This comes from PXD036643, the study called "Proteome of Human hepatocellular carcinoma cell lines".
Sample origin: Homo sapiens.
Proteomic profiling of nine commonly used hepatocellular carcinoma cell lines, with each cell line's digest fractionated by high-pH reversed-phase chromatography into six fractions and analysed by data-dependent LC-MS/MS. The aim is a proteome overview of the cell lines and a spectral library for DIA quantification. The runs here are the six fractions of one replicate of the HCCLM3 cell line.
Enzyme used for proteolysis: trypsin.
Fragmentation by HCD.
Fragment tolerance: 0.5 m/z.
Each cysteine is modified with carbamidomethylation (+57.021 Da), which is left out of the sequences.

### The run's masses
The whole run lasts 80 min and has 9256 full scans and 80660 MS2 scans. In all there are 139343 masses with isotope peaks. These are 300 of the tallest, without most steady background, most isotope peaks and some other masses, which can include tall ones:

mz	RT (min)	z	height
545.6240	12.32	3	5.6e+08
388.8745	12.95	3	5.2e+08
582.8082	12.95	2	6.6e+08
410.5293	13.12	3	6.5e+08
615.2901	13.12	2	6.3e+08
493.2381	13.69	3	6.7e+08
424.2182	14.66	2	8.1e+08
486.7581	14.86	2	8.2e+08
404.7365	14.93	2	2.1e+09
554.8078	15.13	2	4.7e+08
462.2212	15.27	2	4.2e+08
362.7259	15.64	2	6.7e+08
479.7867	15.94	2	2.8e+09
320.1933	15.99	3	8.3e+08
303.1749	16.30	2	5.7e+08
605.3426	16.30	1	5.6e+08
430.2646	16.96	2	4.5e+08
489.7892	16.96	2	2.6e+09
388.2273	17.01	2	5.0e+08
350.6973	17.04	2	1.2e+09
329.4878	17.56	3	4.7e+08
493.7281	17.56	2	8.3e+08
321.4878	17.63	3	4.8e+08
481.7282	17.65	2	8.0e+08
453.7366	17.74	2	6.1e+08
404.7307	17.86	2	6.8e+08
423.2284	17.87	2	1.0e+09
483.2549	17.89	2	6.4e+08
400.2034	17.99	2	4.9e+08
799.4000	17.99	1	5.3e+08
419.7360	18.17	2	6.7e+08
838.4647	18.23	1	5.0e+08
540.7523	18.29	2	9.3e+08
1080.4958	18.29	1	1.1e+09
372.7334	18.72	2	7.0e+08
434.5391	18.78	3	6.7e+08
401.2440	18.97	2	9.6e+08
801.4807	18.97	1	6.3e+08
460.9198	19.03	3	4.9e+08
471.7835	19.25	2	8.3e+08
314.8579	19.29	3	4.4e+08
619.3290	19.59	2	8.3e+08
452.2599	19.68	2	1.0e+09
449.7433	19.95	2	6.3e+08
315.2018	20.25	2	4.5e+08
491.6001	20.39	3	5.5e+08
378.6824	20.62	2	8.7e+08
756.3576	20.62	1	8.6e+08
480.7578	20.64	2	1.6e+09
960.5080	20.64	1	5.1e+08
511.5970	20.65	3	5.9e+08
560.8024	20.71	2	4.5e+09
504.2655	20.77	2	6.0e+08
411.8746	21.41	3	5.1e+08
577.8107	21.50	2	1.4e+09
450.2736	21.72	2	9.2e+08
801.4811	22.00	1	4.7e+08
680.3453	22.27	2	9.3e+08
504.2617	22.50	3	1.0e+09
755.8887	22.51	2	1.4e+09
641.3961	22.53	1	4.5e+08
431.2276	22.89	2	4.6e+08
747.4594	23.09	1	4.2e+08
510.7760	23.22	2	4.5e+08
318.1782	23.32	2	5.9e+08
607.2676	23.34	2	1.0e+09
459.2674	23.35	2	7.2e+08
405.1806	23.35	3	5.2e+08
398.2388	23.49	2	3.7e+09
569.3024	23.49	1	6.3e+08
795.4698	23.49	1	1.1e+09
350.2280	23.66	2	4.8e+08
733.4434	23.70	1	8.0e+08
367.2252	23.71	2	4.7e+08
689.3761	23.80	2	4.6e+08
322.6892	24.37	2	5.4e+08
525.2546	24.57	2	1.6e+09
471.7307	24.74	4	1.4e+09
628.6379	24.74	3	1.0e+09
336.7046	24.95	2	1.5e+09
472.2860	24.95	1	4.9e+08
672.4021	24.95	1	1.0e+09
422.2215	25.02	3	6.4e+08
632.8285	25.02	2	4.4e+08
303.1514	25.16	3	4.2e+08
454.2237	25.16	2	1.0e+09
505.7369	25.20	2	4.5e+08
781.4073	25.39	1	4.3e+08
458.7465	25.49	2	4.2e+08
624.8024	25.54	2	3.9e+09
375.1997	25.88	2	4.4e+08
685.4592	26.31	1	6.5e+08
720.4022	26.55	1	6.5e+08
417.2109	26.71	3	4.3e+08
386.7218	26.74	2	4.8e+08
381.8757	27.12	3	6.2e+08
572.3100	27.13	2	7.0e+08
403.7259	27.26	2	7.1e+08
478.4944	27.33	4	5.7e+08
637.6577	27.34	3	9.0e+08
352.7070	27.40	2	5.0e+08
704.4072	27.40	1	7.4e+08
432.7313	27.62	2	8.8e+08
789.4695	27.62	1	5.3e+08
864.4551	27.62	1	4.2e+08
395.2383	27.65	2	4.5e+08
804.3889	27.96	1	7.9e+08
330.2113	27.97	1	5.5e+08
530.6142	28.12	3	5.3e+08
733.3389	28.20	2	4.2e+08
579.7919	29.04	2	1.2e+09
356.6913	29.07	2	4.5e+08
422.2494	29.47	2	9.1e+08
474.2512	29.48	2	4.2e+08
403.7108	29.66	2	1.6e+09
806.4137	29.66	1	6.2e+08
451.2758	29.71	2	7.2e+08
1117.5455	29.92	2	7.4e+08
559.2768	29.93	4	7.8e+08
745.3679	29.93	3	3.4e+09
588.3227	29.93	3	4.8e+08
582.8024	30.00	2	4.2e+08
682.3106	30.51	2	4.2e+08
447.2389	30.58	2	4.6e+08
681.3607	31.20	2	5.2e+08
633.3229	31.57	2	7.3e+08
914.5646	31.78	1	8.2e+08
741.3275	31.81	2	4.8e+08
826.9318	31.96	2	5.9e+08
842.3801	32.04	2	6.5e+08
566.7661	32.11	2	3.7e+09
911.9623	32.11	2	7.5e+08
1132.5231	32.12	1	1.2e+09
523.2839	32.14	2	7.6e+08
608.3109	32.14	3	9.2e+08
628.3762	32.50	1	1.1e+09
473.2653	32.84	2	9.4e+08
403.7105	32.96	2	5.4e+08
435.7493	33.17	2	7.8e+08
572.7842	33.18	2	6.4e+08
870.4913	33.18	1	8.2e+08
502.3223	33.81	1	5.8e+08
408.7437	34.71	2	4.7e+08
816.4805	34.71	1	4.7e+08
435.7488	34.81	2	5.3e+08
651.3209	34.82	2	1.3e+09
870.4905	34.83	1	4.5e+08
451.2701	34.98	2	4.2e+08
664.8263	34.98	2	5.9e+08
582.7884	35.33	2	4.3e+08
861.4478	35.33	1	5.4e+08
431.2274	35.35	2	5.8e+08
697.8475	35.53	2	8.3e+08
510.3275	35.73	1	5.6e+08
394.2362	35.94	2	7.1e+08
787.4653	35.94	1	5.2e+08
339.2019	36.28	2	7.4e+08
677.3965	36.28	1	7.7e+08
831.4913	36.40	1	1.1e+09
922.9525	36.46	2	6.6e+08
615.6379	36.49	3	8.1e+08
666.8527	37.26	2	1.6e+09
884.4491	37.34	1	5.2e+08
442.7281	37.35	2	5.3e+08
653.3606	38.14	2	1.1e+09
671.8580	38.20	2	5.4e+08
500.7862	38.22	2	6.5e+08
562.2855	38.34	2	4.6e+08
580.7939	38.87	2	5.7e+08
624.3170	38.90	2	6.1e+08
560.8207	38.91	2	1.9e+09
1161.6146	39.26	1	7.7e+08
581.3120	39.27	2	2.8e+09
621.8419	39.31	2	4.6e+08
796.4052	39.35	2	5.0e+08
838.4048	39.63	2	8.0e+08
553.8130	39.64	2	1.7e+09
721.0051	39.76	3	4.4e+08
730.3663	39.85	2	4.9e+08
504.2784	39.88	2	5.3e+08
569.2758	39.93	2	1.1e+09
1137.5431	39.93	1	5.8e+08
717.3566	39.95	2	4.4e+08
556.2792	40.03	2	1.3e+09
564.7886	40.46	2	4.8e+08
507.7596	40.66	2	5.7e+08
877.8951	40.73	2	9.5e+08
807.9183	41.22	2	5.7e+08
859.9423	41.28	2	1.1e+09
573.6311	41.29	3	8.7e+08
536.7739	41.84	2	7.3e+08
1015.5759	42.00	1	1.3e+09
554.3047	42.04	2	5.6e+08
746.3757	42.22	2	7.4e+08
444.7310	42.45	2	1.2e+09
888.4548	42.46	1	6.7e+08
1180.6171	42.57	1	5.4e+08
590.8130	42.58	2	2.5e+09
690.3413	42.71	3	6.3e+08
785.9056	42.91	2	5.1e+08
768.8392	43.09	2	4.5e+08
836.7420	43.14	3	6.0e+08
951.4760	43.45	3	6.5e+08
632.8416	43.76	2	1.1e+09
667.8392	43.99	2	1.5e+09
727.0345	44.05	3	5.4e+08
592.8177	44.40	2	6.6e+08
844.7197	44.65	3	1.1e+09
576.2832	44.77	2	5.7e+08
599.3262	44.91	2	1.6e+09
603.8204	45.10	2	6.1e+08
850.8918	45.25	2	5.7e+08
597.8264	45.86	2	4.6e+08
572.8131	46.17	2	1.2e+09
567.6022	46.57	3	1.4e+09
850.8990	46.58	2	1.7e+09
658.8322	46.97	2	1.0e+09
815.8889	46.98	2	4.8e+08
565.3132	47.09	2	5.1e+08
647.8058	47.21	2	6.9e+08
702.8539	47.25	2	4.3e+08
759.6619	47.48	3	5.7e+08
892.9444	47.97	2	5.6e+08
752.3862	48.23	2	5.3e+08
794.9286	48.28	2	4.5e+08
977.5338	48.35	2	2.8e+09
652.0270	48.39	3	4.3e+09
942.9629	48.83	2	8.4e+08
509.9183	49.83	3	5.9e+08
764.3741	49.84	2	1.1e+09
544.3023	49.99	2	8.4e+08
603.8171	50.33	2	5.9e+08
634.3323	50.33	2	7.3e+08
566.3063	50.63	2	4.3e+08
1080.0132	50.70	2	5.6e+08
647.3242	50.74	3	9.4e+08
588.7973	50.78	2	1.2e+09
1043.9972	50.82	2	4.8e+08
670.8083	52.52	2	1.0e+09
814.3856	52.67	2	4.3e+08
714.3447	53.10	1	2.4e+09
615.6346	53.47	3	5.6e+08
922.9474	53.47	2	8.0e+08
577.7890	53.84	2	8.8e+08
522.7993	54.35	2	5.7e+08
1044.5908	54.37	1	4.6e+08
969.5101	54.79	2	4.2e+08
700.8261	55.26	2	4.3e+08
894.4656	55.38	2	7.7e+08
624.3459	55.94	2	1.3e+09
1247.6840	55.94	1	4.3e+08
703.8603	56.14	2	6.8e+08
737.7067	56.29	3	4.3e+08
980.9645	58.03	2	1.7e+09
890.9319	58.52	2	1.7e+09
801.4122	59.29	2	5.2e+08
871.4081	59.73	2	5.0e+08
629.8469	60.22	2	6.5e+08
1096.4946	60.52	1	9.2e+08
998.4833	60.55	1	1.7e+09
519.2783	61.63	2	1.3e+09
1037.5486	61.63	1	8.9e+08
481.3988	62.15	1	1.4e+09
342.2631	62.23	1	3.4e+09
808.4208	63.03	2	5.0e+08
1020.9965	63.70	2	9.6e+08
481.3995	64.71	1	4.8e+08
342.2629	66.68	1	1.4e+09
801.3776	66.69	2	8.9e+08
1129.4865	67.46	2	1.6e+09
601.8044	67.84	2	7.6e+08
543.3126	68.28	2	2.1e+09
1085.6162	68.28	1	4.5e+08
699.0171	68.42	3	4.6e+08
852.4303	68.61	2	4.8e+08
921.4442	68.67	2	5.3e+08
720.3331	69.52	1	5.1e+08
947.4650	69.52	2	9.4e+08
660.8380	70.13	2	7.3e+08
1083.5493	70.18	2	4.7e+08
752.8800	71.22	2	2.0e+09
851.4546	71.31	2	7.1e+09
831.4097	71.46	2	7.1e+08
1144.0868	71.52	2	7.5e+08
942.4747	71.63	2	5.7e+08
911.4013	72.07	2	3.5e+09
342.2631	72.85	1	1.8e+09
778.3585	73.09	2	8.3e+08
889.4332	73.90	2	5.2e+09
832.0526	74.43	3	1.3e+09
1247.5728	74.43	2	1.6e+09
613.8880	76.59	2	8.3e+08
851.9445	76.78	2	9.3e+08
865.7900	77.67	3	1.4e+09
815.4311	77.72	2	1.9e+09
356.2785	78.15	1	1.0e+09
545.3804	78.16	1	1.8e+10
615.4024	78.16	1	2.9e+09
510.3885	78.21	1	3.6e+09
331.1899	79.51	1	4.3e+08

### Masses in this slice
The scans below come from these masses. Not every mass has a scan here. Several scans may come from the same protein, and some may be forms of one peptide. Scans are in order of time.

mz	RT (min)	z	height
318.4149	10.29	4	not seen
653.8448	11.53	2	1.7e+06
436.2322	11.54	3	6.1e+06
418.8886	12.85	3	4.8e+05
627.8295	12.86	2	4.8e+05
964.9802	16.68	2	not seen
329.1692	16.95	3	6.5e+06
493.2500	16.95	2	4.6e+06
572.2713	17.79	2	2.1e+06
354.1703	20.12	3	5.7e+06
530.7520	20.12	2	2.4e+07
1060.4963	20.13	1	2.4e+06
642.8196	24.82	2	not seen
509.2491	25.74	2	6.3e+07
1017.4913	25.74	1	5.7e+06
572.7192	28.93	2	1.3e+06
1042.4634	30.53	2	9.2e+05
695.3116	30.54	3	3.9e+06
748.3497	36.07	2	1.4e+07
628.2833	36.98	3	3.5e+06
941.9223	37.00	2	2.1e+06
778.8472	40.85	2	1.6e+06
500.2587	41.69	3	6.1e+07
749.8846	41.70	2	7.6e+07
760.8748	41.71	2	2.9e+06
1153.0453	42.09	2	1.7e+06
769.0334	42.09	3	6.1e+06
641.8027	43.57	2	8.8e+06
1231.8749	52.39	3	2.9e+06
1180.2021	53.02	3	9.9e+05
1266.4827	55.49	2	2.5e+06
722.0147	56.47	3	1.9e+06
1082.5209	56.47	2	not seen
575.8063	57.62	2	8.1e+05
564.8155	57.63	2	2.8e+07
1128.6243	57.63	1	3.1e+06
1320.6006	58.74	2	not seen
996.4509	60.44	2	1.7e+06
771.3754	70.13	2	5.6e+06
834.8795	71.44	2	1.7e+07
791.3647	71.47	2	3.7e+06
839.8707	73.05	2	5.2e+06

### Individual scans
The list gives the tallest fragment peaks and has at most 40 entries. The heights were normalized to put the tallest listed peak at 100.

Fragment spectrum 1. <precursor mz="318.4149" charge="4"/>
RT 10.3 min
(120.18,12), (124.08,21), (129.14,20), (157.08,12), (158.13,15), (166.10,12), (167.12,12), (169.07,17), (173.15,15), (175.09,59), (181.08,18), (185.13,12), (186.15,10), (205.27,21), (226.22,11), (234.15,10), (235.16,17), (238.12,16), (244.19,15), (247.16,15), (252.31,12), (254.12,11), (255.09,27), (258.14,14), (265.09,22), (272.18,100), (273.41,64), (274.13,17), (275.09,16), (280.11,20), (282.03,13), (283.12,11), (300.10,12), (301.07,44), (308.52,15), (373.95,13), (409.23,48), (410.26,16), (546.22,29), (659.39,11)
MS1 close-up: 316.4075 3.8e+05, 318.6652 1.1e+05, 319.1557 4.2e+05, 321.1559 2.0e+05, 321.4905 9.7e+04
Putative peptide: NAQNPSLHHPR - 0.95
Source protein: E3 ubiquitin-protein ligase UBR5 (UBR5, O95071)
Fragment assignments:
m/z 157.08: y1-H2O+
m/z 158.13: a2+ or y1-NH3+
m/z 169.07: b2-NH3+
m/z 175.09: y1+
m/z 205.27: y3++
m/z 254.12: y2-H2O+ or b5-H2O++
m/z 272.18: y2+
m/z 373.95: y6++
m/z 409.23: y3+
m/z 410.26: y3+ iso1
m/z 546.22: y4+
m/z 659.39: y5+

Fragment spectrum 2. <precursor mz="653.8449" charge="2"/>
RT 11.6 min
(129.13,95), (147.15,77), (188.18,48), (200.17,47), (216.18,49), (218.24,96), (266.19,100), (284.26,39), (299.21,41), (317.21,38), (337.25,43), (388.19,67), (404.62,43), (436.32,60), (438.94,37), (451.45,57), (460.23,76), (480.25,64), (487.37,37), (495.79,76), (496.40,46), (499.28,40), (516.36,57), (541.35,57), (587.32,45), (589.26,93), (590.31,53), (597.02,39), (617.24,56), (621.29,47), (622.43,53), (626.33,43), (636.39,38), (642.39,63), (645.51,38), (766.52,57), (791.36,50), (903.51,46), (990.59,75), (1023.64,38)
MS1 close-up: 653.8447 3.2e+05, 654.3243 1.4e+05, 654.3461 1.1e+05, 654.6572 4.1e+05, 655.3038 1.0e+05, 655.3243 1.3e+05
Putative peptide: NTTSHLHQAVAK - 0.99
Source protein: Cytochrome b-c1 complex subunit 2, mitochondrial (UQCRC2, P22695)
Fragment assignments:
m/z 129.13: y1-H2O+
m/z 147.15: y1+
m/z 188.18: a2+
m/z 200.17: y2-H2O+
m/z 216.18: b2+
m/z 218.24: y2+
m/z 299.21: b3-H2O+ or y3-H2O+
m/z 317.21: b3+ or y3+
m/z 388.19: y4+
m/z 495.79: y9++ or b9++
m/z 516.36: y5+
m/z 541.35: b5+
m/z 597.02: y11++
m/z 636.39: b6-H2O+ or y6-NH3+
m/z 766.52: y7+
m/z 791.36: b7+
m/z 903.51: y8+
m/z 990.59: y9+

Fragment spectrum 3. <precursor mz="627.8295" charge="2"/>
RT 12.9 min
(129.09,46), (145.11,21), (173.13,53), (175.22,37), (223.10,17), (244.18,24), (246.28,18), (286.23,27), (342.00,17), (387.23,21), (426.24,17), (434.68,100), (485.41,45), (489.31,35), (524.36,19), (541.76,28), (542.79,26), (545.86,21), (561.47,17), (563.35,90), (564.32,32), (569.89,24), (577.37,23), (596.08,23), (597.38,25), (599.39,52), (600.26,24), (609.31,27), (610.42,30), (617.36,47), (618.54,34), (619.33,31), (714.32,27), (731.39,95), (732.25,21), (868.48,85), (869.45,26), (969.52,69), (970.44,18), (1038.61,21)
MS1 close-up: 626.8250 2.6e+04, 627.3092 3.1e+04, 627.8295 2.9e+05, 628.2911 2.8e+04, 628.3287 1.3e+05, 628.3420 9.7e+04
Putative peptide: TALTHNQGSVAR - 0.99
Source protein: Dual specificity testis-specific protein kinase 1 (TESK1, Q15569)
Fragment assignments:
m/z 145.11: a2+
m/z 173.13: b2+
m/z 175.22: y1+
m/z 246.28: y2+
m/z 286.23: b3+
m/z 387.23: b4+
m/z 434.68: y8++
m/z 485.41: y9++
m/z 489.31: y5+
m/z 524.36: b5+
m/z 541.76: y10++
m/z 577.37: y11++
m/z 617.36: y6+
m/z 714.32: y7-NH3+
m/z 731.39: y7+
m/z 732.25: y7+ iso1
m/z 868.48: y8+
m/z 869.45: y8+ iso1
m/z 969.52: y9+
m/z 970.44: y9+ iso1

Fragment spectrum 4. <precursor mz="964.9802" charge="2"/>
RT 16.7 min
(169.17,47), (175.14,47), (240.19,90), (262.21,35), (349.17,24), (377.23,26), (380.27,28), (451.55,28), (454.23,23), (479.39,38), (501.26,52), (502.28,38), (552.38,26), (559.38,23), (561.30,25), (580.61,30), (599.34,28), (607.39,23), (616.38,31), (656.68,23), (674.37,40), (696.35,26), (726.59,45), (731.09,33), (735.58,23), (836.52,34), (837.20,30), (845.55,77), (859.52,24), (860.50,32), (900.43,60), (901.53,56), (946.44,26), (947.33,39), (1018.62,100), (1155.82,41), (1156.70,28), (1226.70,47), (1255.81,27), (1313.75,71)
Putative peptide: PAAPAAHSAHSASVSPVESR - 0.99
Source protein: Splicing factor, suppressor of white-apricot homolog (SFSWAP, Q12872)
Fragment assignments:
m/z 169.17: b2+
m/z 175.14: y1+
m/z 240.19: b3+
m/z 262.21: y2+
m/z 380.27: a5+
m/z 479.39: b6+
m/z 599.34: b7-NH3+
m/z 616.38: b7+
m/z 674.37: y6+
m/z 845.55: y17++
m/z 860.50: y8+
m/z 1018.62: y10+
m/z 1155.82: y11+
m/z 1226.70: y12+
m/z 1255.81: b14+
m/z 1313.75: y13+

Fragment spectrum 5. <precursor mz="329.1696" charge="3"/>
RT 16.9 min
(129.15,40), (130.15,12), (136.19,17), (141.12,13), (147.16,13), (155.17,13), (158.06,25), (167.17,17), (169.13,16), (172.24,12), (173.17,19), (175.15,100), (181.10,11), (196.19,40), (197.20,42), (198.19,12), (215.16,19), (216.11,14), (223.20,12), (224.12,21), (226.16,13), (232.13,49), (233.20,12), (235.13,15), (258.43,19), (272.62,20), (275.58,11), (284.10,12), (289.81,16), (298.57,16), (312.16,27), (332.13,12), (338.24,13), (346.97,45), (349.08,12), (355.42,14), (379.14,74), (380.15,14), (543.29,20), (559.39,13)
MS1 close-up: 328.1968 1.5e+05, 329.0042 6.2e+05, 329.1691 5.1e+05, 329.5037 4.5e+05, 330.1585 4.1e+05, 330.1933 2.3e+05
Putative peptide: QLNNHFGR - 0.99
Source protein: E3 ubiquitin-protein ligase UBR5 (UBR5, O95071)
Fragment assignments:
m/z 175.15: y1+
m/z 224.12: b2-H2O+
m/z 232.13: y2+
m/z 338.24: b3-H2O+
m/z 379.14: y3+
m/z 380.15: y3+ iso1

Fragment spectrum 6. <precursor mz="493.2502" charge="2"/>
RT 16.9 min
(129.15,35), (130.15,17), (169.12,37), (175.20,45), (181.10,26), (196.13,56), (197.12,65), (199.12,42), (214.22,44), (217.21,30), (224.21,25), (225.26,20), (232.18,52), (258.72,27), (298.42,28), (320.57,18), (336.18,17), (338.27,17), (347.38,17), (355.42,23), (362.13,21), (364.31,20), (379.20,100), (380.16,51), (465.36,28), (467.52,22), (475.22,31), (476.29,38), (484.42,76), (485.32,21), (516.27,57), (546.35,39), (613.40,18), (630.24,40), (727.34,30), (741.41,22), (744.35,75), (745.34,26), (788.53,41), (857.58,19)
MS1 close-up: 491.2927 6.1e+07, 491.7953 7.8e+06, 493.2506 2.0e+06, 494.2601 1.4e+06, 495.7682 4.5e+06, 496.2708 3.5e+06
The same neutral mass as scan 5, in a different charge state and at about the same time. Recurring here: that scan's y1+, y2+ and y3+.
Putative peptide: QLNNHFGR - 0.99
Source protein: E3 ubiquitin-protein ligase UBR5 (UBR5, O95071)
Fragment assignments:
m/z 175.20: y1+
m/z 214.22: a2+ or y2-H2O+
m/z 224.21: b2-H2O+
m/z 232.18: y2+
m/z 258.72: y4++
m/z 338.27: b3-H2O+
m/z 362.13: y3-NH3+
m/z 379.20: y3+
m/z 484.42: precursor-H2O++
m/z 516.27: y4+
m/z 630.24: y5+
m/z 744.35: y6+
m/z 745.34: y6+ iso1
m/z 857.58: y7+

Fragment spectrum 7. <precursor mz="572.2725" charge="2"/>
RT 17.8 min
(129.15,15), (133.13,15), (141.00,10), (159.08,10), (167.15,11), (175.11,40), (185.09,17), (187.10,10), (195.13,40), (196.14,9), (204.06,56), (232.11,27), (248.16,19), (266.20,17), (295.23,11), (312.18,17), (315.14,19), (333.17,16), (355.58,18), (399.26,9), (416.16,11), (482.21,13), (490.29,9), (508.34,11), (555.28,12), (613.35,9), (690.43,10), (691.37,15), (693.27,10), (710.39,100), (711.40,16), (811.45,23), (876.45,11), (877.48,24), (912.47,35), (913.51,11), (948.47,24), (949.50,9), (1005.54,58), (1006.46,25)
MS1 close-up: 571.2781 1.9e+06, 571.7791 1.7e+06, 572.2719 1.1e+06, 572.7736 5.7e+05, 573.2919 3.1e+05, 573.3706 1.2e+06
Putative peptide: CATTPMAVHR - 0.99
Source protein: E3 ubiquitin-protein ligase UBR5 (UBR5, O95071)
Fragment assignments:
m/z 133.13: a1+
m/z 175.11: y1+
m/z 204.06: a2+
m/z 232.11: b2+
m/z 295.23: y2-NH3+
m/z 312.18: y2+
m/z 315.14: b3-H2O+
m/z 333.17: b3+
m/z 416.16: b4-H2O+
m/z 482.21: y4+
m/z 613.35: y5+
m/z 710.39: y6+
m/z 711.40: y6+ iso1
m/z 811.45: y7+
m/z 912.47: y8+
m/z 913.51: y8+ iso1

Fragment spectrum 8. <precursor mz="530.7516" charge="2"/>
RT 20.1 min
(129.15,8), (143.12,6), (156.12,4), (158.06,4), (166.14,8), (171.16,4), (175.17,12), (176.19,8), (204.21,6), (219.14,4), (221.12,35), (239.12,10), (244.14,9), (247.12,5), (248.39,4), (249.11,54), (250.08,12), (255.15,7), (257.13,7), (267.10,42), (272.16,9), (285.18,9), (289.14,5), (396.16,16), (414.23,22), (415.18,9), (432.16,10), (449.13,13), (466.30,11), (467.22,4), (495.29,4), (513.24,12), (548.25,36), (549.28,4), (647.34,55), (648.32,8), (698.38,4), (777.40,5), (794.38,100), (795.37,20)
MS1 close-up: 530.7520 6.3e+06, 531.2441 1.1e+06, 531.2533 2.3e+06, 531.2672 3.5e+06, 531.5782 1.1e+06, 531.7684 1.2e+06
Putative peptide: EHFVVCNR - 0.99
Source protein: WD40 repeat-containing protein SMU1 (SMU1, Q2TAY7)
Fragment assignments:
m/z 158.06: y1-NH3+
m/z 175.17: y1+
m/z 239.12: a2+
m/z 249.11: b2-H2O+
m/z 257.13: b4++
m/z 267.10: b2+
m/z 272.16: y2-NH3+
m/z 289.14: y2+
m/z 396.16: b3-H2O+
m/z 414.23: b3+
m/z 432.16: y3-NH3+
m/z 449.13: y3+
m/z 466.30: y7++
m/z 495.29: b4-H2O+
m/z 513.24: b4+
m/z 548.25: y4+
m/z 549.28: y4+ iso1
m/z 647.34: y5+
m/z 648.32: y5+ iso1
m/z 777.40: y6-NH3+
m/z 794.38: y6+
m/z 795.37: y6+ iso1

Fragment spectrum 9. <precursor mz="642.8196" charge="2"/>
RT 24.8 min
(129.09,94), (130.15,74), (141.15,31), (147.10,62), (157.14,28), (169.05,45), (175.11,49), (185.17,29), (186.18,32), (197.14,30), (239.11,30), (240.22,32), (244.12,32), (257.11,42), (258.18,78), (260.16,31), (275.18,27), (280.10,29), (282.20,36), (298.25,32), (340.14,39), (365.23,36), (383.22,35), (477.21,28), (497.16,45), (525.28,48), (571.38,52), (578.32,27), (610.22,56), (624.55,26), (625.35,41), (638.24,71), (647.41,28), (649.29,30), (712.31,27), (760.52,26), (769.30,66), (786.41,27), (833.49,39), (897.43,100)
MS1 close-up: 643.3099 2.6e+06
Putative peptide: ANSDHLMQIQK - 0.99
Source protein: Integrator complex subunit 13 (INTS13, Q9NVM9)
Fragment assignments:
m/z 129.09: y1-H2O+
m/z 147.10: y1+
m/z 169.05: b2-NH3+
m/z 186.18: b2+
m/z 257.11: y2-H2O+
m/z 275.18: y2+
m/z 525.28: b5+
m/z 638.24: b6+
m/z 647.41: y5+
m/z 760.52: y6+
m/z 769.30: b7+
m/z 897.43: y7+

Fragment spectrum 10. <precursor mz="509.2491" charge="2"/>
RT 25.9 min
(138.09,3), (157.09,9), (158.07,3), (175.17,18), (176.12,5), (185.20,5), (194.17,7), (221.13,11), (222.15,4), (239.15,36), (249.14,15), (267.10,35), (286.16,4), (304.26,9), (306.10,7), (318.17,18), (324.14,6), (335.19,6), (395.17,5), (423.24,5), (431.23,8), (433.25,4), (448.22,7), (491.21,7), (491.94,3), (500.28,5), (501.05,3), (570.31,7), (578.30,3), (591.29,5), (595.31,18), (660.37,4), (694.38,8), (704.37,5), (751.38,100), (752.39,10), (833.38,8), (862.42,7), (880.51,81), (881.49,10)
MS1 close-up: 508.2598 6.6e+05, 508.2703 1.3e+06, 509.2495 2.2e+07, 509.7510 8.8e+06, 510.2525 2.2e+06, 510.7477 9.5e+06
Putative peptide: HEGVFICR - 0.99
Source protein: rRNA 2'-O-methyltransferase fibrillarin (FBL, P22087)
Fragment assignments:
m/z 157.09: y1-H2O+
m/z 175.17: y1+
m/z 239.15: a2+
m/z 249.14: b2-H2O+
m/z 267.10: b2+
m/z 306.10: b3-H2O+
m/z 318.17: y2-NH3+
m/z 324.14: b3+
m/z 335.19: y2+
m/z 395.17: a4+
m/z 423.24: b4+
m/z 431.23: y3-NH3+
m/z 448.22: y3+
m/z 500.28: precursor-H2O++
m/z 570.31: b5+
m/z 578.30: y4-NH3+
m/z 595.31: y4+
m/z 694.38: y5+
m/z 751.38: y6+
m/z 752.39: y6+ iso1
m/z 862.42: y7-H2O+
m/z 880.51: y7+
m/z 881.49: y7+ iso1

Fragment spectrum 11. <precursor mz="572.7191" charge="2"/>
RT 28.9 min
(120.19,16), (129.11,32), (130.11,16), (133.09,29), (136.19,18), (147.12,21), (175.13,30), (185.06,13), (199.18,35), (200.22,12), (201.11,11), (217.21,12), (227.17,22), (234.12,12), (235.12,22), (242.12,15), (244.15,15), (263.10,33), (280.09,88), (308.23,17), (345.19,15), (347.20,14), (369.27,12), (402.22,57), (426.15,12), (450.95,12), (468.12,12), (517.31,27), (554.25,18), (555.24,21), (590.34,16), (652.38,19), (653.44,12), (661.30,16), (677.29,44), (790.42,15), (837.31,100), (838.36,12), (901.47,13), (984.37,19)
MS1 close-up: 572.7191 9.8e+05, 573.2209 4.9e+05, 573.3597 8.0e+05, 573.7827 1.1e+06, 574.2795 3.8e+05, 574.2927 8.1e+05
Putative peptide: CFCCDGGLR - 0.99
Source protein: Baculoviral IAP repeat-containing protein 2 (BIRC2, Q13490) (or a close relative)
Fragment assignments:
m/z 120.19: Imm-F
m/z 133.09: a1+
m/z 175.13: y1+
m/z 280.09: a2+
m/z 308.23: b2+
m/z 345.19: y3+
m/z 402.22: y4+
m/z 468.12: b3+
m/z 517.31: y5+
m/z 677.29: y6+
m/z 837.31: y7+
m/z 838.36: y7+ iso1
m/z 984.37: y8+

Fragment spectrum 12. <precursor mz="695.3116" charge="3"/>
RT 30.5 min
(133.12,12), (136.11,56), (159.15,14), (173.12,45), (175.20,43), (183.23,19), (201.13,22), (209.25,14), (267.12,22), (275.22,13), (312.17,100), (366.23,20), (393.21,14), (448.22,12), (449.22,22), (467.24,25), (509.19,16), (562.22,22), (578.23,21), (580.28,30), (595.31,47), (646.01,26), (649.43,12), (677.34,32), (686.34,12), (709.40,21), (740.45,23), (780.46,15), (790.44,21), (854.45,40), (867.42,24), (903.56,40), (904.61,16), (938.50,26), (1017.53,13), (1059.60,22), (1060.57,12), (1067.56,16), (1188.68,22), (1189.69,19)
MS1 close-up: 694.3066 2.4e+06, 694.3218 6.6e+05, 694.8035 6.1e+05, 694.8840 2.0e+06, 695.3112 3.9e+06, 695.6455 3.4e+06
Putative peptide: HEVTICNYEASANPADHR - 0.99
Source protein: PITH domain-containing protein 1 (PITHD1, Q9GZP4)
Fragment assignments:
m/z 136.11: Imm-Y
m/z 175.20: y1+
m/z 267.12: b2+
m/z 312.17: y2+
m/z 366.23: b3+
m/z 449.22: b4-H2O+ or y12+++
m/z 467.24: b4+
m/z 509.19: b8++
m/z 578.23: y5-NH3+
m/z 580.28: b5+
m/z 595.31: y5+
m/z 709.40: y6+
m/z 740.45: b6+
m/z 780.46: y7+
m/z 854.45: b7+
m/z 867.42: y8+
m/z 938.50: y9+
m/z 1017.53: b8+
m/z 1067.56: y10+

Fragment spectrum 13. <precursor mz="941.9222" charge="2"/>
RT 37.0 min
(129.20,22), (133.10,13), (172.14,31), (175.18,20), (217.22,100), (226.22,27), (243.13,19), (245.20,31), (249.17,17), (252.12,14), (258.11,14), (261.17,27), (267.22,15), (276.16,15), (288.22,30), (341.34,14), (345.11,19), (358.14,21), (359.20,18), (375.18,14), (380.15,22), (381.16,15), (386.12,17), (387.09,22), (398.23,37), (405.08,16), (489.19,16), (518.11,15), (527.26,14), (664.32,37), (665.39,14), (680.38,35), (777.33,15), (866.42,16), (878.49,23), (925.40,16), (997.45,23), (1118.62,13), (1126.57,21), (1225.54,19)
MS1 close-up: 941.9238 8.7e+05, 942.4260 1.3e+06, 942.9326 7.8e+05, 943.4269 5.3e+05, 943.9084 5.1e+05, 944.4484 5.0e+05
Putative peptide: MLEDCVQETIHEHNK - 0.99
Source protein: Integrator complex subunit 13 (INTS13, Q9NVM9)
Fragment assignments:
m/z 129.20: y1-H2O+
m/z 217.22: a2+
m/z 243.13: y2-H2O+
m/z 245.20: b2+
m/z 261.17: y2+
m/z 380.15: y3-H2O+
m/z 398.23: y3+
m/z 489.19: b4+
m/z 527.26: y4+
m/z 664.32: y5+
m/z 665.39: y5+ iso1
m/z 777.33: y6+
m/z 878.49: y7+
m/z 1118.62: y9-NH3+

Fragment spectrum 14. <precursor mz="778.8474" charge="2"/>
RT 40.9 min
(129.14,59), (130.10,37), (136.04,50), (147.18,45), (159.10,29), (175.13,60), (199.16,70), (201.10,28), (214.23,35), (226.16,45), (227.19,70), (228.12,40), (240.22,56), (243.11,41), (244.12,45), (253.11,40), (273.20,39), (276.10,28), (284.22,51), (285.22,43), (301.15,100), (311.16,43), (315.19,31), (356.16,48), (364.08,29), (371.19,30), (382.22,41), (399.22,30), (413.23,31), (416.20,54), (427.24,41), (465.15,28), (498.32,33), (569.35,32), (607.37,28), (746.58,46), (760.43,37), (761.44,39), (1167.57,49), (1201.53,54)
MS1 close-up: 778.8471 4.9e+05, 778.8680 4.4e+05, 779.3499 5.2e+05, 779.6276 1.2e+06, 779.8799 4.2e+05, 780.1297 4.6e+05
Putative peptide: YHDWLWENHEK - 0.99
Source protein: Methyl-CpG-binding domain protein 4 (MBD4, O95243)
Fragment assignments:
m/z 129.14: y1-H2O+
m/z 147.18: y1+
m/z 159.10: Imm-W
m/z 273.20: a2+
m/z 276.10: y2+
m/z 301.15: b2+
m/z 413.23: y3+
m/z 416.20: b3+

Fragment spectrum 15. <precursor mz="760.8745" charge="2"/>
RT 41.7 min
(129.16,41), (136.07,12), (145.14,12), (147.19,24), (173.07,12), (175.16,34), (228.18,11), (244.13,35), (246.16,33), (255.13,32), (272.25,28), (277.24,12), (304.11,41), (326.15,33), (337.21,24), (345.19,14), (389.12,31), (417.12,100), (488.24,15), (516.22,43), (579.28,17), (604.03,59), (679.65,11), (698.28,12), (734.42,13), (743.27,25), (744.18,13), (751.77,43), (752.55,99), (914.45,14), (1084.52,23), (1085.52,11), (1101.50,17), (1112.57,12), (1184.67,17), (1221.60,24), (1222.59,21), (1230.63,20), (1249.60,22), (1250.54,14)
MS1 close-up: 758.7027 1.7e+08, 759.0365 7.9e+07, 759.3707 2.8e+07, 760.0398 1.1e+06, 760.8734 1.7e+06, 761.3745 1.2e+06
Putative peptide: QADLYISEGLHPR with a sodium ion in place of a proton (+21.982 Da); the site is not settled - 0.30 / none of these - 0.70
Source protein: T-complex protein 1 subunit zeta (CCT6A, P40227) (or a close relative), if the peptide is right
Fragment assignments:
m/z 136.07: Imm-Y
m/z 175.16: y1+
m/z 255.13: y2-NH3+
m/z 272.25: y2+
m/z 337.21: b3+
m/z 579.28: y5+
m/z 751.77: precursor-H2O++
m/z 914.45: a8+
m/z 1084.52: a10+
m/z 1112.57: b10+
m/z 1184.67: y10+
m/z 1221.60: a11+
m/z 1249.60: b11+
m/z 1250.54: b11+ iso1

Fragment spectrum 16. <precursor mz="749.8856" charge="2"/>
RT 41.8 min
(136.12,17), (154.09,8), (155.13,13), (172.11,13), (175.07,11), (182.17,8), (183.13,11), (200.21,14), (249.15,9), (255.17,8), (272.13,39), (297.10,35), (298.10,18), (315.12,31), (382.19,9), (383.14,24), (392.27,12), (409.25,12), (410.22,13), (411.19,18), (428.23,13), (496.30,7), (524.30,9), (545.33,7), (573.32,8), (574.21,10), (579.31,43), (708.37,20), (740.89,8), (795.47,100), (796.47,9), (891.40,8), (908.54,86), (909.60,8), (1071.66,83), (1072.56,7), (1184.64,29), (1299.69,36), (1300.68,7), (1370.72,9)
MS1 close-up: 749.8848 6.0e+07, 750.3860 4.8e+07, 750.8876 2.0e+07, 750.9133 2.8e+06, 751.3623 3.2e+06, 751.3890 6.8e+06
Putative peptide: QADLYISEGLHPR - 0.99
Source protein: T-complex protein 1 subunit zeta (CCT6A, P40227) (or a close relative)
Fragment assignments:
m/z 136.12: Imm-Y
m/z 172.11: a2+
m/z 175.07: y1+
m/z 182.17: b2-H2O+
m/z 183.13: b2-NH3+
m/z 200.21: b2+
m/z 255.17: y2-NH3+
m/z 272.13: y2+
m/z 297.10: b3-H2O+
m/z 315.12: b3+
m/z 392.27: y3-NH3+
m/z 409.25: y3+
m/z 410.22: b4-H2O+
m/z 411.19: b4-NH3+
m/z 428.23: b4+
m/z 573.32: b5-H2O+
m/z 574.21: b5-NH3+
m/z 579.31: y5+
m/z 708.37: y6+
m/z 740.89: precursor-H2O++
m/z 795.47: y7+
m/z 796.47: y7+ iso1
m/z 891.40: y8-NH3+
m/z 908.54: y8+
m/z 909.60: y8+ iso1
m/z 1071.66: y9+
m/z 1184.64: y10+
m/z 1299.69: y11+
m/z 1300.68: y11+ iso1
m/z 1370.72: y12+

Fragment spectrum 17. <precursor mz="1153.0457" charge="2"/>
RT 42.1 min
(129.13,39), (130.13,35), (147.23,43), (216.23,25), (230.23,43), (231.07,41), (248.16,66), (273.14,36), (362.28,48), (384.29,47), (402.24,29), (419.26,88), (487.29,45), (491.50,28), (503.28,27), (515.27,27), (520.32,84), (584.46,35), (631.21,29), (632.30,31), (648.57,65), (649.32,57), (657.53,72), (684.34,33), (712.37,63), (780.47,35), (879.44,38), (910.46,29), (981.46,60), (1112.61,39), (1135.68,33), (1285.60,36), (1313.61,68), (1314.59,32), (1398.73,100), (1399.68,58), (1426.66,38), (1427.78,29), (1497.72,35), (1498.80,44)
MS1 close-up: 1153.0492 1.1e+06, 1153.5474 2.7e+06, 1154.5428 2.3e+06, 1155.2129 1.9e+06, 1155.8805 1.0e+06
Putative peptide: GASDRPQPTAMNSIVMETGNTK - 0.99
Source protein: Pleiotropic regulator 1 (PLRG1, O43660)
Fragment assignments:
m/z 129.13: b2+
m/z 147.23: y1+
m/z 216.23: b3+
m/z 248.16: y2+
m/z 362.28: y3+
m/z 402.24: y4-NH3+
m/z 419.26: y4+
m/z 487.29: b5+
m/z 503.28: y5-NH3+
m/z 520.32: y5+
m/z 631.21: y6-H2O+
m/z 657.53: b13++
m/z 684.34: a7+
m/z 712.37: b7+
m/z 780.47: y7+
m/z 879.44: y8+
m/z 910.46: b9+
m/z 981.46: b10+
m/z 1112.61: b11+
m/z 1313.61: b13+
m/z 1314.59: b13+ iso1
m/z 1426.66: b14+
m/z 1427.78: b14+ iso1

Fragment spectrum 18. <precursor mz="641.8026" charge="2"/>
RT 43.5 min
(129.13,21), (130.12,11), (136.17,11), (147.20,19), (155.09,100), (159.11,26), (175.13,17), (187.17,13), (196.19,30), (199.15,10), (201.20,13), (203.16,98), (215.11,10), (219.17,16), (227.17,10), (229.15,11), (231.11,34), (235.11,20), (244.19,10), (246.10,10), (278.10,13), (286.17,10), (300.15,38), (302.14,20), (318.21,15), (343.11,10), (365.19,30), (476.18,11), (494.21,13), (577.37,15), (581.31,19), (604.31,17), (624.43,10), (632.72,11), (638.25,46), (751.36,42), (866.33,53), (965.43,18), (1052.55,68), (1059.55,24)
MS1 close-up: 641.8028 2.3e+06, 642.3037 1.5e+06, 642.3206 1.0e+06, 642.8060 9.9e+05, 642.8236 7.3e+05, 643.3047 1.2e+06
Putative peptide: VMSVDLGSESMK - 0.99
Source protein: Hypoxia up-regulated protein 1 (HYOU1, Q9Y4L1)
Fragment assignments:
m/z 129.13: y1-H2O+
m/z 147.20: y1+
m/z 203.16: a2+
m/z 231.11: b2+
m/z 278.10: y2+
m/z 300.15: b3-H2O+
m/z 318.21: b3+
m/z 365.19: y3+
m/z 476.18: y4-H2O+
m/z 494.21: y4+
m/z 581.31: y5+
m/z 632.72: precursor-H2O++
m/z 638.25: y6+
m/z 751.36: y7+
m/z 866.33: y8+
m/z 965.43: y9+
m/z 1052.55: y10+

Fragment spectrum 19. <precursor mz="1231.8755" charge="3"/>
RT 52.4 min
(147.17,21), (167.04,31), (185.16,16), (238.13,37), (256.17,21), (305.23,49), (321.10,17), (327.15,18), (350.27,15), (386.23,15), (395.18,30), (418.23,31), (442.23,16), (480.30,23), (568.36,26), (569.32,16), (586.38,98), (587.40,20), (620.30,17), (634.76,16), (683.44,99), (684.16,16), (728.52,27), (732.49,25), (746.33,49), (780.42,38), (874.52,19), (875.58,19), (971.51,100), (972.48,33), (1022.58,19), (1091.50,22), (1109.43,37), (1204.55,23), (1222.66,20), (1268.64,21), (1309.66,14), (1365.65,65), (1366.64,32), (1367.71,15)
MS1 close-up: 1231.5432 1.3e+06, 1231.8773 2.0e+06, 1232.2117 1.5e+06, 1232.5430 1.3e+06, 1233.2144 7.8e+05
Putative peptide: unassigned

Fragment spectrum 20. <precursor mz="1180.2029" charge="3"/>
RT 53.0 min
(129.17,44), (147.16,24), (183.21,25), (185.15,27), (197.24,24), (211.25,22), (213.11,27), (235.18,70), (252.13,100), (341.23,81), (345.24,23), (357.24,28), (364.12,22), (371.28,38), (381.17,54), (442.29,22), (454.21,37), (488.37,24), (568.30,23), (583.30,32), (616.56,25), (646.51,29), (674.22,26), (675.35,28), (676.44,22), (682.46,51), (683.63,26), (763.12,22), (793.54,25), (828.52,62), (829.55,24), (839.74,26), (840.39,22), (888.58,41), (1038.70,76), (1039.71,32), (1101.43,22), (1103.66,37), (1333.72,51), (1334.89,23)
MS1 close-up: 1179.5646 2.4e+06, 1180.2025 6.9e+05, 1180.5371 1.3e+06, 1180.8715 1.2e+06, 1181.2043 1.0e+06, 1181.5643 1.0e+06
Putative peptide: NHETDGGSAHGDDDDDGPHFEPVVPLPDKIEVK - 0.90
Source protein: E3 SUMO-protein ligase RanBP2 (RANBP2, P49792)
Fragment assignments:
m/z 129.17: y1-H2O+
m/z 147.16: y1+
m/z 252.13: b2+
m/z 357.24: y3-H2O+
m/z 364.12: b3-NH3+
m/z 381.17: b3+
m/z 454.21: a4+
m/z 488.37: y4+
m/z 616.56: y5+
m/z 828.52: y7+
m/z 829.55: y7+ iso1
m/z 1038.70: y9+
m/z 1039.71: y9+ iso1
m/z 1103.66: b21++
m/z 1333.72: y12+
m/z 1334.89: y12+ iso1

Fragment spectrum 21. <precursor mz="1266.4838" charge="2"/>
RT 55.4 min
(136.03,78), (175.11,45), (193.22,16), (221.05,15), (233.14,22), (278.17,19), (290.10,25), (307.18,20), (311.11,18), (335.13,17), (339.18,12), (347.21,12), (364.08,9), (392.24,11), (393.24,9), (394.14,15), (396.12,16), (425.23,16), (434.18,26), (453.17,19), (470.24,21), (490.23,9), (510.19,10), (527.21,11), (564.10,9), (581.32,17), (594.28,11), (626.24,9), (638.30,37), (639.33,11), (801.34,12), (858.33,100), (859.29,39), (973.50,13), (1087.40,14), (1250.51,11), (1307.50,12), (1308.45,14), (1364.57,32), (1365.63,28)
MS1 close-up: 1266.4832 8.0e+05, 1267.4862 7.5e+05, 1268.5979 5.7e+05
Putative peptide: YGGGYGGYDDYGGYNDGYGFGSDR - 0.99
Source protein: Heterogeneous nuclear ribonucleoprotein H2 (HNRNPH2, P55795)
Fragment assignments:
m/z 175.11: y1+
m/z 193.22: a2+
m/z 221.05: b2+
m/z 278.17: b3+
m/z 290.10: y2+
m/z 307.18: a4+
m/z 335.13: b4+
m/z 434.18: y4+
m/z 470.24: a5+
m/z 527.21: a6+
m/z 581.32: y5+
m/z 594.28: b7-H2O+
m/z 638.30: y6+
m/z 639.33: y6+ iso1
m/z 801.34: y7+
m/z 858.33: y8+
m/z 859.29: y8+ iso1
m/z 973.50: y9+
m/z 1087.40: y10+
m/z 1250.51: y11+
m/z 1307.50: y12+
m/z 1364.57: y13+
m/z 1365.63: y13+ iso1

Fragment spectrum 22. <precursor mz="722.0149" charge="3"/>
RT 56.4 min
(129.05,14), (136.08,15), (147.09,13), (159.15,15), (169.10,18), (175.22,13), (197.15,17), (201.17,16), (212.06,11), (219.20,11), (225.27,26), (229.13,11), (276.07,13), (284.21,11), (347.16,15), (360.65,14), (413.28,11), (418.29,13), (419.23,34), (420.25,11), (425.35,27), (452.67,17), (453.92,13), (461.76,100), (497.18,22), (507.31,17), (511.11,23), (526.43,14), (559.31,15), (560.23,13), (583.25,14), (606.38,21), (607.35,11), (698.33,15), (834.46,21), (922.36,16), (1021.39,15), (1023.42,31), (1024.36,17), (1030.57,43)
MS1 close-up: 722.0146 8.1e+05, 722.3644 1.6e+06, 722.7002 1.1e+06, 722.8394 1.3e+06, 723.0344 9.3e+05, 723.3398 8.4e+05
Putative peptide: SHNDEHSDVLPVLDVCSLK - 0.99
Source protein: E3 ubiquitin-protein ligase UBR5 (UBR5, O95071)
Fragment assignments:
m/z 129.05: y1-H2O+
m/z 147.09: y1+
m/z 197.15: a2+
m/z 225.27: b2+
m/z 347.16: y3+
m/z 360.65: b6++
m/z 461.76: b8++
m/z 507.31: y4+
m/z 511.11: b9++
m/z 583.25: b5+
m/z 606.38: y5+
m/z 834.46: y7+
m/z 922.36: b8+
m/z 1021.39: b9+
m/z 1030.57: y9+

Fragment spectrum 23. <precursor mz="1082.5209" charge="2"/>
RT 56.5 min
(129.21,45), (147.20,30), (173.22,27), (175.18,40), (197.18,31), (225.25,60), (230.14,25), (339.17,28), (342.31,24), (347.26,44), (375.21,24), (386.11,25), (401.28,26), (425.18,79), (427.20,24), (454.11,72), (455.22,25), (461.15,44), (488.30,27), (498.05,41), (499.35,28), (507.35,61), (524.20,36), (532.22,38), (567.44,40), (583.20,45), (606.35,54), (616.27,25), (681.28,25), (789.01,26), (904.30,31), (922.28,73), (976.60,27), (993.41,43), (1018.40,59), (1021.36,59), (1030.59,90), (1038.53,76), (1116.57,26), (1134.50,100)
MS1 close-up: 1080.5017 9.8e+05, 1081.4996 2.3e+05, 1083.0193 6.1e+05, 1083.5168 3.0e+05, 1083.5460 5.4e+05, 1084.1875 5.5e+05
The same neutral mass as scan 22, at another charge and at about the same time. Recurring here: that scan's b5+, b8+, b9+, y1+, y3+, y4+, y5+ and y9+.
Putative peptide: SHNDEHSDVLPVLDVCSLK - 0.99
Source protein: E3 ubiquitin-protein ligase UBR5 (UBR5, O95071)
Fragment assignments:
m/z 129.21: y1-H2O+
m/z 147.20: y1+
m/z 197.18: a2+
m/z 225.25: b2+
m/z 339.17: b3+
m/z 347.26: y3+
m/z 454.11: b4+
m/z 455.22: b4+ iso1
m/z 507.35: y4+
m/z 583.20: b5+
m/z 606.35: y5+
m/z 616.27: b11++
m/z 904.30: b8-H2O+
m/z 922.28: b8+
m/z 1021.36: b9+
m/z 1030.59: y9+
m/z 1116.57: b10-H2O+
m/z 1134.50: b10+

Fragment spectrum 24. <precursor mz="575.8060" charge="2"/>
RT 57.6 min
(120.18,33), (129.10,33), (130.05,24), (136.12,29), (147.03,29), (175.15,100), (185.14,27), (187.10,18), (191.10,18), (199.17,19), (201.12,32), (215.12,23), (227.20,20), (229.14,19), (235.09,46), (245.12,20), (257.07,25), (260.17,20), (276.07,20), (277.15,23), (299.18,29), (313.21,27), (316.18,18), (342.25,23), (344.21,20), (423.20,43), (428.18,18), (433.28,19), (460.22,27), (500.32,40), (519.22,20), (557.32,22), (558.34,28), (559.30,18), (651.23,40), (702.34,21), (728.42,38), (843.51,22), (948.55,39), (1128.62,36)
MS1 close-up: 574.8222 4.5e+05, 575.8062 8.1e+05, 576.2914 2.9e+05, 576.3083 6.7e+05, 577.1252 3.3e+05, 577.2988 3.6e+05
Putative peptide: LGDDIDLIVR plus a sodium ion in place of a proton (+21.982 Da), site not determined - 0.90
Source protein: Eukaryotic translation initiation factor 3 subunit D (EIF3D, O15371)
Fragment assignments:
m/z 175.15: y1+
m/z 257.07: y2-NH3+
m/z 299.18: y5-H2O++
m/z 423.20: b4+
m/z 500.32: y4+
m/z 519.22: y9++ or b5-NH3+
m/z 651.23: b6+
m/z 728.42: y6+
m/z 843.51: y7+

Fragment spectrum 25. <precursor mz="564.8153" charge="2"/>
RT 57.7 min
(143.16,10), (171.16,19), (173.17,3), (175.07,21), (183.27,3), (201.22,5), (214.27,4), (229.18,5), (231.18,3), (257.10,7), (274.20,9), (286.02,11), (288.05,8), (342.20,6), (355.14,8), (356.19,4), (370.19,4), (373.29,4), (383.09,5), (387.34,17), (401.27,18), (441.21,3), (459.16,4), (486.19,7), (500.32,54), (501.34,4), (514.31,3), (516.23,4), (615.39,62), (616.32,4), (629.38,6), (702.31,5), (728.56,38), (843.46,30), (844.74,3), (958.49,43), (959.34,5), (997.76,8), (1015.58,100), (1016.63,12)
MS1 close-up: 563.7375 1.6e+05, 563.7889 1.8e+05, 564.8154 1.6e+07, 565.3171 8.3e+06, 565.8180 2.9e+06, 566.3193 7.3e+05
Relative to scan 24, this peptide measures about 21.98 Da lighter. Recurring here: that scan's y1+, y4+, y6+ and y7+. Moved by the same mass: scan 24's b4+ to 401.27, b6+ to 629.38.
Putative peptide: LGDDIDLIVR - 0.99
Source protein: Eukaryotic translation initiation factor 3 subunit D (EIF3D, O15371)
Fragment assignments:
m/z 143.16: a2+
m/z 171.16: b2+
m/z 175.07: y1+
m/z 257.10: y2-NH3+
m/z 274.20: y2+
m/z 286.02: b3+
m/z 370.19: y3-NH3+
m/z 373.29: a4+
m/z 383.09: b4-H2O+
m/z 387.34: y3+
m/z 401.27: b4+
m/z 486.19: a5+
m/z 500.32: y4+
m/z 501.34: y4+ iso1
m/z 514.31: b5+
m/z 615.39: y5+
m/z 616.32: y5+ iso1
m/z 629.38: b6+
m/z 728.56: y6+
m/z 843.46: y7+
m/z 958.49: y8+
m/z 959.34: y8+ iso1
m/z 1015.58: y9+
m/z 1016.63: y9+ iso1

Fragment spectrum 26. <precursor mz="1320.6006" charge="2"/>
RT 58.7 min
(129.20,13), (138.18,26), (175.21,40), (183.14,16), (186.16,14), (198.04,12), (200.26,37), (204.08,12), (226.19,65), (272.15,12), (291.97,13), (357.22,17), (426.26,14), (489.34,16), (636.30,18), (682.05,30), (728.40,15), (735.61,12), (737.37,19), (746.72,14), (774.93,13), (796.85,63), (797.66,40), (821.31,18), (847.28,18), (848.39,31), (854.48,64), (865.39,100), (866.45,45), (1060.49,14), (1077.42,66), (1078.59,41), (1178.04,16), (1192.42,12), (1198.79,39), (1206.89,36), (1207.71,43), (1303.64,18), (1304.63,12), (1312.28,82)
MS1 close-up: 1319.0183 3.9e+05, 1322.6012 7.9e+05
Putative peptide: NIPQMSFDDTEREPDQTFSLNR - 0.99
Source protein: PITH domain-containing protein 1 (PITHD1, Q9GZP4)
Fragment assignments:
m/z 175.21: y1+
m/z 200.26: a2+
m/z 272.15: y2-NH3+
m/z 489.34: y4+
m/z 636.30: y5+
m/z 682.05: y11++
m/z 737.37: y6+
m/z 746.72: y12++
m/z 796.85: y13++
m/z 847.28: y7-H2O+
m/z 848.39: y7-NH3+
m/z 854.48: y14++
m/z 865.39: y7+
m/z 866.45: y7+ iso1
m/z 1060.49: y9-NH3+
m/z 1077.42: y9+
m/z 1078.59: y9+ iso1
m/z 1206.89: y20++ or y10+

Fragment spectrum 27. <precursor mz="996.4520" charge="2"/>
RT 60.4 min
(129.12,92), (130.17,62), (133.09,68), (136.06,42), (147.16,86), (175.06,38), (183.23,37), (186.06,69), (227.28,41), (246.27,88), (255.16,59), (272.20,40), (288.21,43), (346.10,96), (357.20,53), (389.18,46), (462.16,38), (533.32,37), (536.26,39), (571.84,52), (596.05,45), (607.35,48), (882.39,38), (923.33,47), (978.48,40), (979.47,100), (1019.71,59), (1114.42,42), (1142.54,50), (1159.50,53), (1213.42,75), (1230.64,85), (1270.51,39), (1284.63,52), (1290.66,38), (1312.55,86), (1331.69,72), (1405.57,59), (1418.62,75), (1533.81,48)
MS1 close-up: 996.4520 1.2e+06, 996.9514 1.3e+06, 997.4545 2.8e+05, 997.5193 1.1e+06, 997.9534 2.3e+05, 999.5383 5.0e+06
Putative peptide: no confident match

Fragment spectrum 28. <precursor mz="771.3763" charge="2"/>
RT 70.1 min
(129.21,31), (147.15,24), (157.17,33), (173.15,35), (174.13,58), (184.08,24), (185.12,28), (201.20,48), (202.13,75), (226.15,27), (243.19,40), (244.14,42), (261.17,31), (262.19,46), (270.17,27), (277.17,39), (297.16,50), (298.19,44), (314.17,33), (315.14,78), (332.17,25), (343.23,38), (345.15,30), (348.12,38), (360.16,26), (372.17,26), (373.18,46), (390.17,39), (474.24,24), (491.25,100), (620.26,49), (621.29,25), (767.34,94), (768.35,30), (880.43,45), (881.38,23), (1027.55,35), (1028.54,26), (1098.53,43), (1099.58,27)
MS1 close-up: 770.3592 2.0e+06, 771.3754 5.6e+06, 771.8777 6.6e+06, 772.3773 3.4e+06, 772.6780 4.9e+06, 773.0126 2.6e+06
Putative peptide: NSLEAFIFETQDK - 0.99
Source protein: Hypoxia up-regulated protein 1 (HYOU1, Q9Y4L1)
Fragment assignments:
m/z 147.15: y1+
m/z 174.13: a2+
m/z 184.08: b2-H2O+
m/z 185.12: b2-NH3+
m/z 202.13: b2+
m/z 262.19: y2+
m/z 297.16: b3-H2O+
m/z 315.14: b3+
m/z 372.17: y3-H2O+
m/z 390.17: y3+
m/z 474.24: y4-NH3+
m/z 491.25: y4+
m/z 620.26: y5+
m/z 621.29: y5+ iso1
m/z 767.34: y6+
m/z 768.35: y6+ iso1
m/z 880.43: y7+
m/z 881.38: y7+ iso1
m/z 1027.55: y8+
m/z 1028.54: y8+ iso1
m/z 1098.53: y9+
m/z 1099.58: y9+ iso1

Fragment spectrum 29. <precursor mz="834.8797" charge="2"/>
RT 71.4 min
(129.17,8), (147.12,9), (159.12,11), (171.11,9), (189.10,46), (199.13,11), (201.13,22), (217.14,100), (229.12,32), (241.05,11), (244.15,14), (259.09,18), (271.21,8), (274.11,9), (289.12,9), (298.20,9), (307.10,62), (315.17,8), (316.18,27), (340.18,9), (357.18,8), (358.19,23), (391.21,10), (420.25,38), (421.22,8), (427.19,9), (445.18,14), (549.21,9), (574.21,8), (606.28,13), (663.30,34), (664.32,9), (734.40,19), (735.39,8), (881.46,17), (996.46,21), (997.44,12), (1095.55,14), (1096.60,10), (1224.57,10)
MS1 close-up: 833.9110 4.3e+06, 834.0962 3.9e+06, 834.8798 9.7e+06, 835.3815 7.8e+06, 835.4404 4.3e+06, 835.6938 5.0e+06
Putative peptide: SEVEEVDFAGWLCK - 0.99
Source protein: Dual specificity mitogen-activated protein kinase kinase 2 (MAP2K2, P36507)
Fragment assignments:
m/z 129.17: y1-H2O+
m/z 147.12: y1+
m/z 159.12: Imm-W
m/z 189.10: a2+
m/z 199.13: b2-H2O+
m/z 217.14: b2+
m/z 289.12: y2-H2O+
m/z 298.20: b3-H2O+
m/z 307.10: y2+
m/z 316.18: b3+
m/z 420.25: y3+
m/z 421.22: y3+ iso1
m/z 427.19: b4-H2O+
m/z 445.18: b4+
m/z 574.21: b5+
m/z 606.28: y4+
m/z 663.30: y5+
m/z 664.32: y5+ iso1
m/z 734.40: y6+
m/z 735.39: y6+ iso1
m/z 881.46: y7+
m/z 996.46: y8+
m/z 997.44: y8+ iso1
m/z 1095.55: y9+
m/z 1096.60: y9+ iso1
m/z 1224.57: y10+

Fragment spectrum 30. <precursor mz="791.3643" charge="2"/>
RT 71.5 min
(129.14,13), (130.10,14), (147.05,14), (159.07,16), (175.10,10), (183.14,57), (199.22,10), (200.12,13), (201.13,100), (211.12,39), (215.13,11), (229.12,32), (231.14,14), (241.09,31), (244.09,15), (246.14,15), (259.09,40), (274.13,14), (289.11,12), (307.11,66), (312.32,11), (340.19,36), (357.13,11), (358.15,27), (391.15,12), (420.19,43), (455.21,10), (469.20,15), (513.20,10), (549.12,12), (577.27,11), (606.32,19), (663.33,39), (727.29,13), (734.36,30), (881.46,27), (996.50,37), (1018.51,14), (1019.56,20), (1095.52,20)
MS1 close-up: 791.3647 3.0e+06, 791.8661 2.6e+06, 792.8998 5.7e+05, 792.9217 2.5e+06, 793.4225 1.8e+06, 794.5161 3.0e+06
Relative to scan 29, this peptide measures about 87.03 Da lighter. Recurring here: scan 29's y2+, y3+, y4+, y5+, y6+, y7+, y8+ and y9+. Shifted by that mass: scan 29's b3+ to 229.12 (b2+ here), b4+ to 358.15 (b3+ here).
Putative peptide: EVEEVDFAGWLCK - 0.99
Source protein: Dual specificity mitogen-activated protein kinase kinase 2 (MAP2K2, P36507)
Fragment assignments:
m/z 129.14: y1-H2O+
m/z 130.10: y1-NH3+
m/z 147.05: y1+
m/z 159.07: Imm-W
m/z 201.13: a2+
m/z 211.12: b2-H2O+
m/z 229.12: b2+
m/z 289.11: y2-H2O+
m/z 307.11: y2+
m/z 340.19: b3-H2O+
m/z 358.15: b3+
m/z 420.19: y3+
m/z 469.20: b4-H2O+
m/z 606.32: y4+
m/z 663.33: y5+
m/z 727.29: y12++
m/z 734.36: y6+
m/z 881.46: y7+
m/z 996.50: y8+
m/z 1095.52: y9+

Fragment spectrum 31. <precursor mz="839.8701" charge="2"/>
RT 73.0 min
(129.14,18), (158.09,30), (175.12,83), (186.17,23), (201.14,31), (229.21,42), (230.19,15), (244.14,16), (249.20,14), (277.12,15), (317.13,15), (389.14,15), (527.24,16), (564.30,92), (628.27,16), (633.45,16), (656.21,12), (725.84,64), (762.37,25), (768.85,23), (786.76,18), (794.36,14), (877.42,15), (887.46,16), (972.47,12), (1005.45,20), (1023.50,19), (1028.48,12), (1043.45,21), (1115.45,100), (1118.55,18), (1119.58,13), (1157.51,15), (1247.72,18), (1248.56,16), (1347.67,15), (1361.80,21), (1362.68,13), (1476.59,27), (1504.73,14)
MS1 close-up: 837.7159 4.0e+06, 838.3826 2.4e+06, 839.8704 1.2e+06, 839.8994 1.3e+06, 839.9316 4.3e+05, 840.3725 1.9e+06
Putative peptide: VEFEELCADLFER with a sodium ion in place of a proton (+21.982 Da) (unlocalised) - 0.90
Source protein: Hypoxia up-regulated protein 1 (HYOU1, Q9Y4L1)
Fragment assignments:
m/z 158.09: y1-NH3+
m/z 175.12: y1+
m/z 201.14: a2+
m/z 229.21: b2+
m/z 527.24: b4+
m/z 564.30: y4+
m/z 628.27: a5+
m/z 656.21: b5+
m/z 725.84: y11++
m/z 1005.45: y8-H2O+
m/z 1023.50: y8+
m/z 1115.45: b9+
m/z 1476.59: a12+
m/z 1504.73: b12+

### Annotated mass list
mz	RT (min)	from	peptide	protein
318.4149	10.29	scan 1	NAQNPSLHHPR	UBR5
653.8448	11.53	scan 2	NTTSHLHQAVAK	UQCRC2
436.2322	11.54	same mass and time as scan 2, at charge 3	NTTSHLHQAVAK	UQCRC2
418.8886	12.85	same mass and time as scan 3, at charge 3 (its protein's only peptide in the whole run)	TALTHNQGSVAR	TESK1 (rests on one peptide)
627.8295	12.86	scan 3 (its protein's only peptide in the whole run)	TALTHNQGSVAR	TESK1 (rests on one peptide)
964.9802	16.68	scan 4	PAAPAAHSAHSASVSPVESR	SFSWAP
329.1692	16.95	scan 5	QLNNHFGR	UBR5
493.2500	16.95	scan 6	QLNNHFGR	UBR5
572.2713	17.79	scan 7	CATTPMAVHR	UBR5
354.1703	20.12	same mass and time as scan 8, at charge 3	EHFVVCNR	SMU1
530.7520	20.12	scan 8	EHFVVCNR	SMU1
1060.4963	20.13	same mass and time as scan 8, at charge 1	EHFVVCNR	SMU1
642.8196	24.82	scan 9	ANSDHLMQIQK	INTS13
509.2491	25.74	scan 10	HEGVFICR	FBL
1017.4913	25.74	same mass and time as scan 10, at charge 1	HEGVFICR	FBL
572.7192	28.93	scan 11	CFCCDGGLR	BIRC2 (or a close relative)
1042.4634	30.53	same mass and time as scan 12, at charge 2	HEVTICNYEASANPADHR	PITHD1
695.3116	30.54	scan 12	HEVTICNYEASANPADHR	PITHD1
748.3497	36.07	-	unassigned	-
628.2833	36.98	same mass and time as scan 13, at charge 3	MLEDCVQETIHEHNK	INTS13
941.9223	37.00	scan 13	MLEDCVQETIHEHNK	INTS13
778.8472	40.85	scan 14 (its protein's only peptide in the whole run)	YHDWLWENHEK	MBD4 (rests on one peptide)
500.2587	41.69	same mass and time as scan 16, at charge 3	QADLYISEGLHPR	CCT6A (or a close relative)
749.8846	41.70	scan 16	QADLYISEGLHPR	CCT6A (or a close relative)
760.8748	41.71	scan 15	QADLYISEGLHPR + a sodium ion in place of a proton (+21.982 Da) (site open) (only a guess)	CCT6A (or a close relative), if the peptide is right
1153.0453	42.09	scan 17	GASDRPQPTAMNSIVMETGNTK	PLRG1
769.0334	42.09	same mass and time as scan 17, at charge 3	GASDRPQPTAMNSIVMETGNTK	PLRG1
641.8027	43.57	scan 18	VMSVDLGSESMK	HYOU1
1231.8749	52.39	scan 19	unassigned	-
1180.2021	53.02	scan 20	NHETDGGSAHGDDDDDGPHFEPVVPLPDKIEVK	RANBP2
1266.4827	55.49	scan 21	YGGGYGGYDDYGGYNDGYGFGSDR	HNRNPH2
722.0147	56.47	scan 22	SHNDEHSDVLPVLDVCSLK	UBR5
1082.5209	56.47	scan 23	SHNDEHSDVLPVLDVCSLK	UBR5
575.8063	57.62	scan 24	LGDDIDLIVR with a sodium ion in place of a proton (+21.982 Da); the site is not settled	EIF3D
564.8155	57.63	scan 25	LGDDIDLIVR	EIF3D
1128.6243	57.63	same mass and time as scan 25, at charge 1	LGDDIDLIVR	EIF3D
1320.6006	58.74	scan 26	NIPQMSFDDTEREPDQTFSLNR	PITHD1
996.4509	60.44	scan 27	unassigned	-
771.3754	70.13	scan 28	NSLEAFIFETQDK	HYOU1
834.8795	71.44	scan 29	SEVEEVDFAGWLCK	MAP2K2
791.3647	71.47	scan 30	EVEEVDFAGWLCK	MAP2K2
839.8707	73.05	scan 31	VEFEELCADLFER plus a sodium ion in place of a proton (+21.982 Da), site not determined	HYOU1

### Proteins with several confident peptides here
- Scans 1, 5, 6, 7, 22 and 23: 4 peptides of E3 ubiquitin-protein ligase UBR5 (UBR5, O95071). These scans cover residues 403-413, 1927-1945, 2258-2265 and 2267-2276 of its 2799 residues.
- Scans 9 and 13: 2 peptides of Integrator complex subunit 13 (INTS13, Q9NVM9). These scans cover residues 174-188 and 191-201 of its 706 residues.
- Scans 12 and 26: 2 peptides of PITH domain-containing protein 1 (PITHD1, Q9GZP4). These scans cover residues 110-131 and 182-199 of its 211 residues.
- Scans 18, 28 and 31: 3 peptides of Hypoxia up-regulated protein 1 (HYOU1, Q9Y4L1). These scans cover residues 35-46, 346-358 and 741-753 of its 999 residues.
- Scans 29 and 30: 2 peptides of Dual specificity mitogen-activated protein kinase kinase 2 (MAP2K2, P36507). These scans cover residues 372-385 of its 400 residues.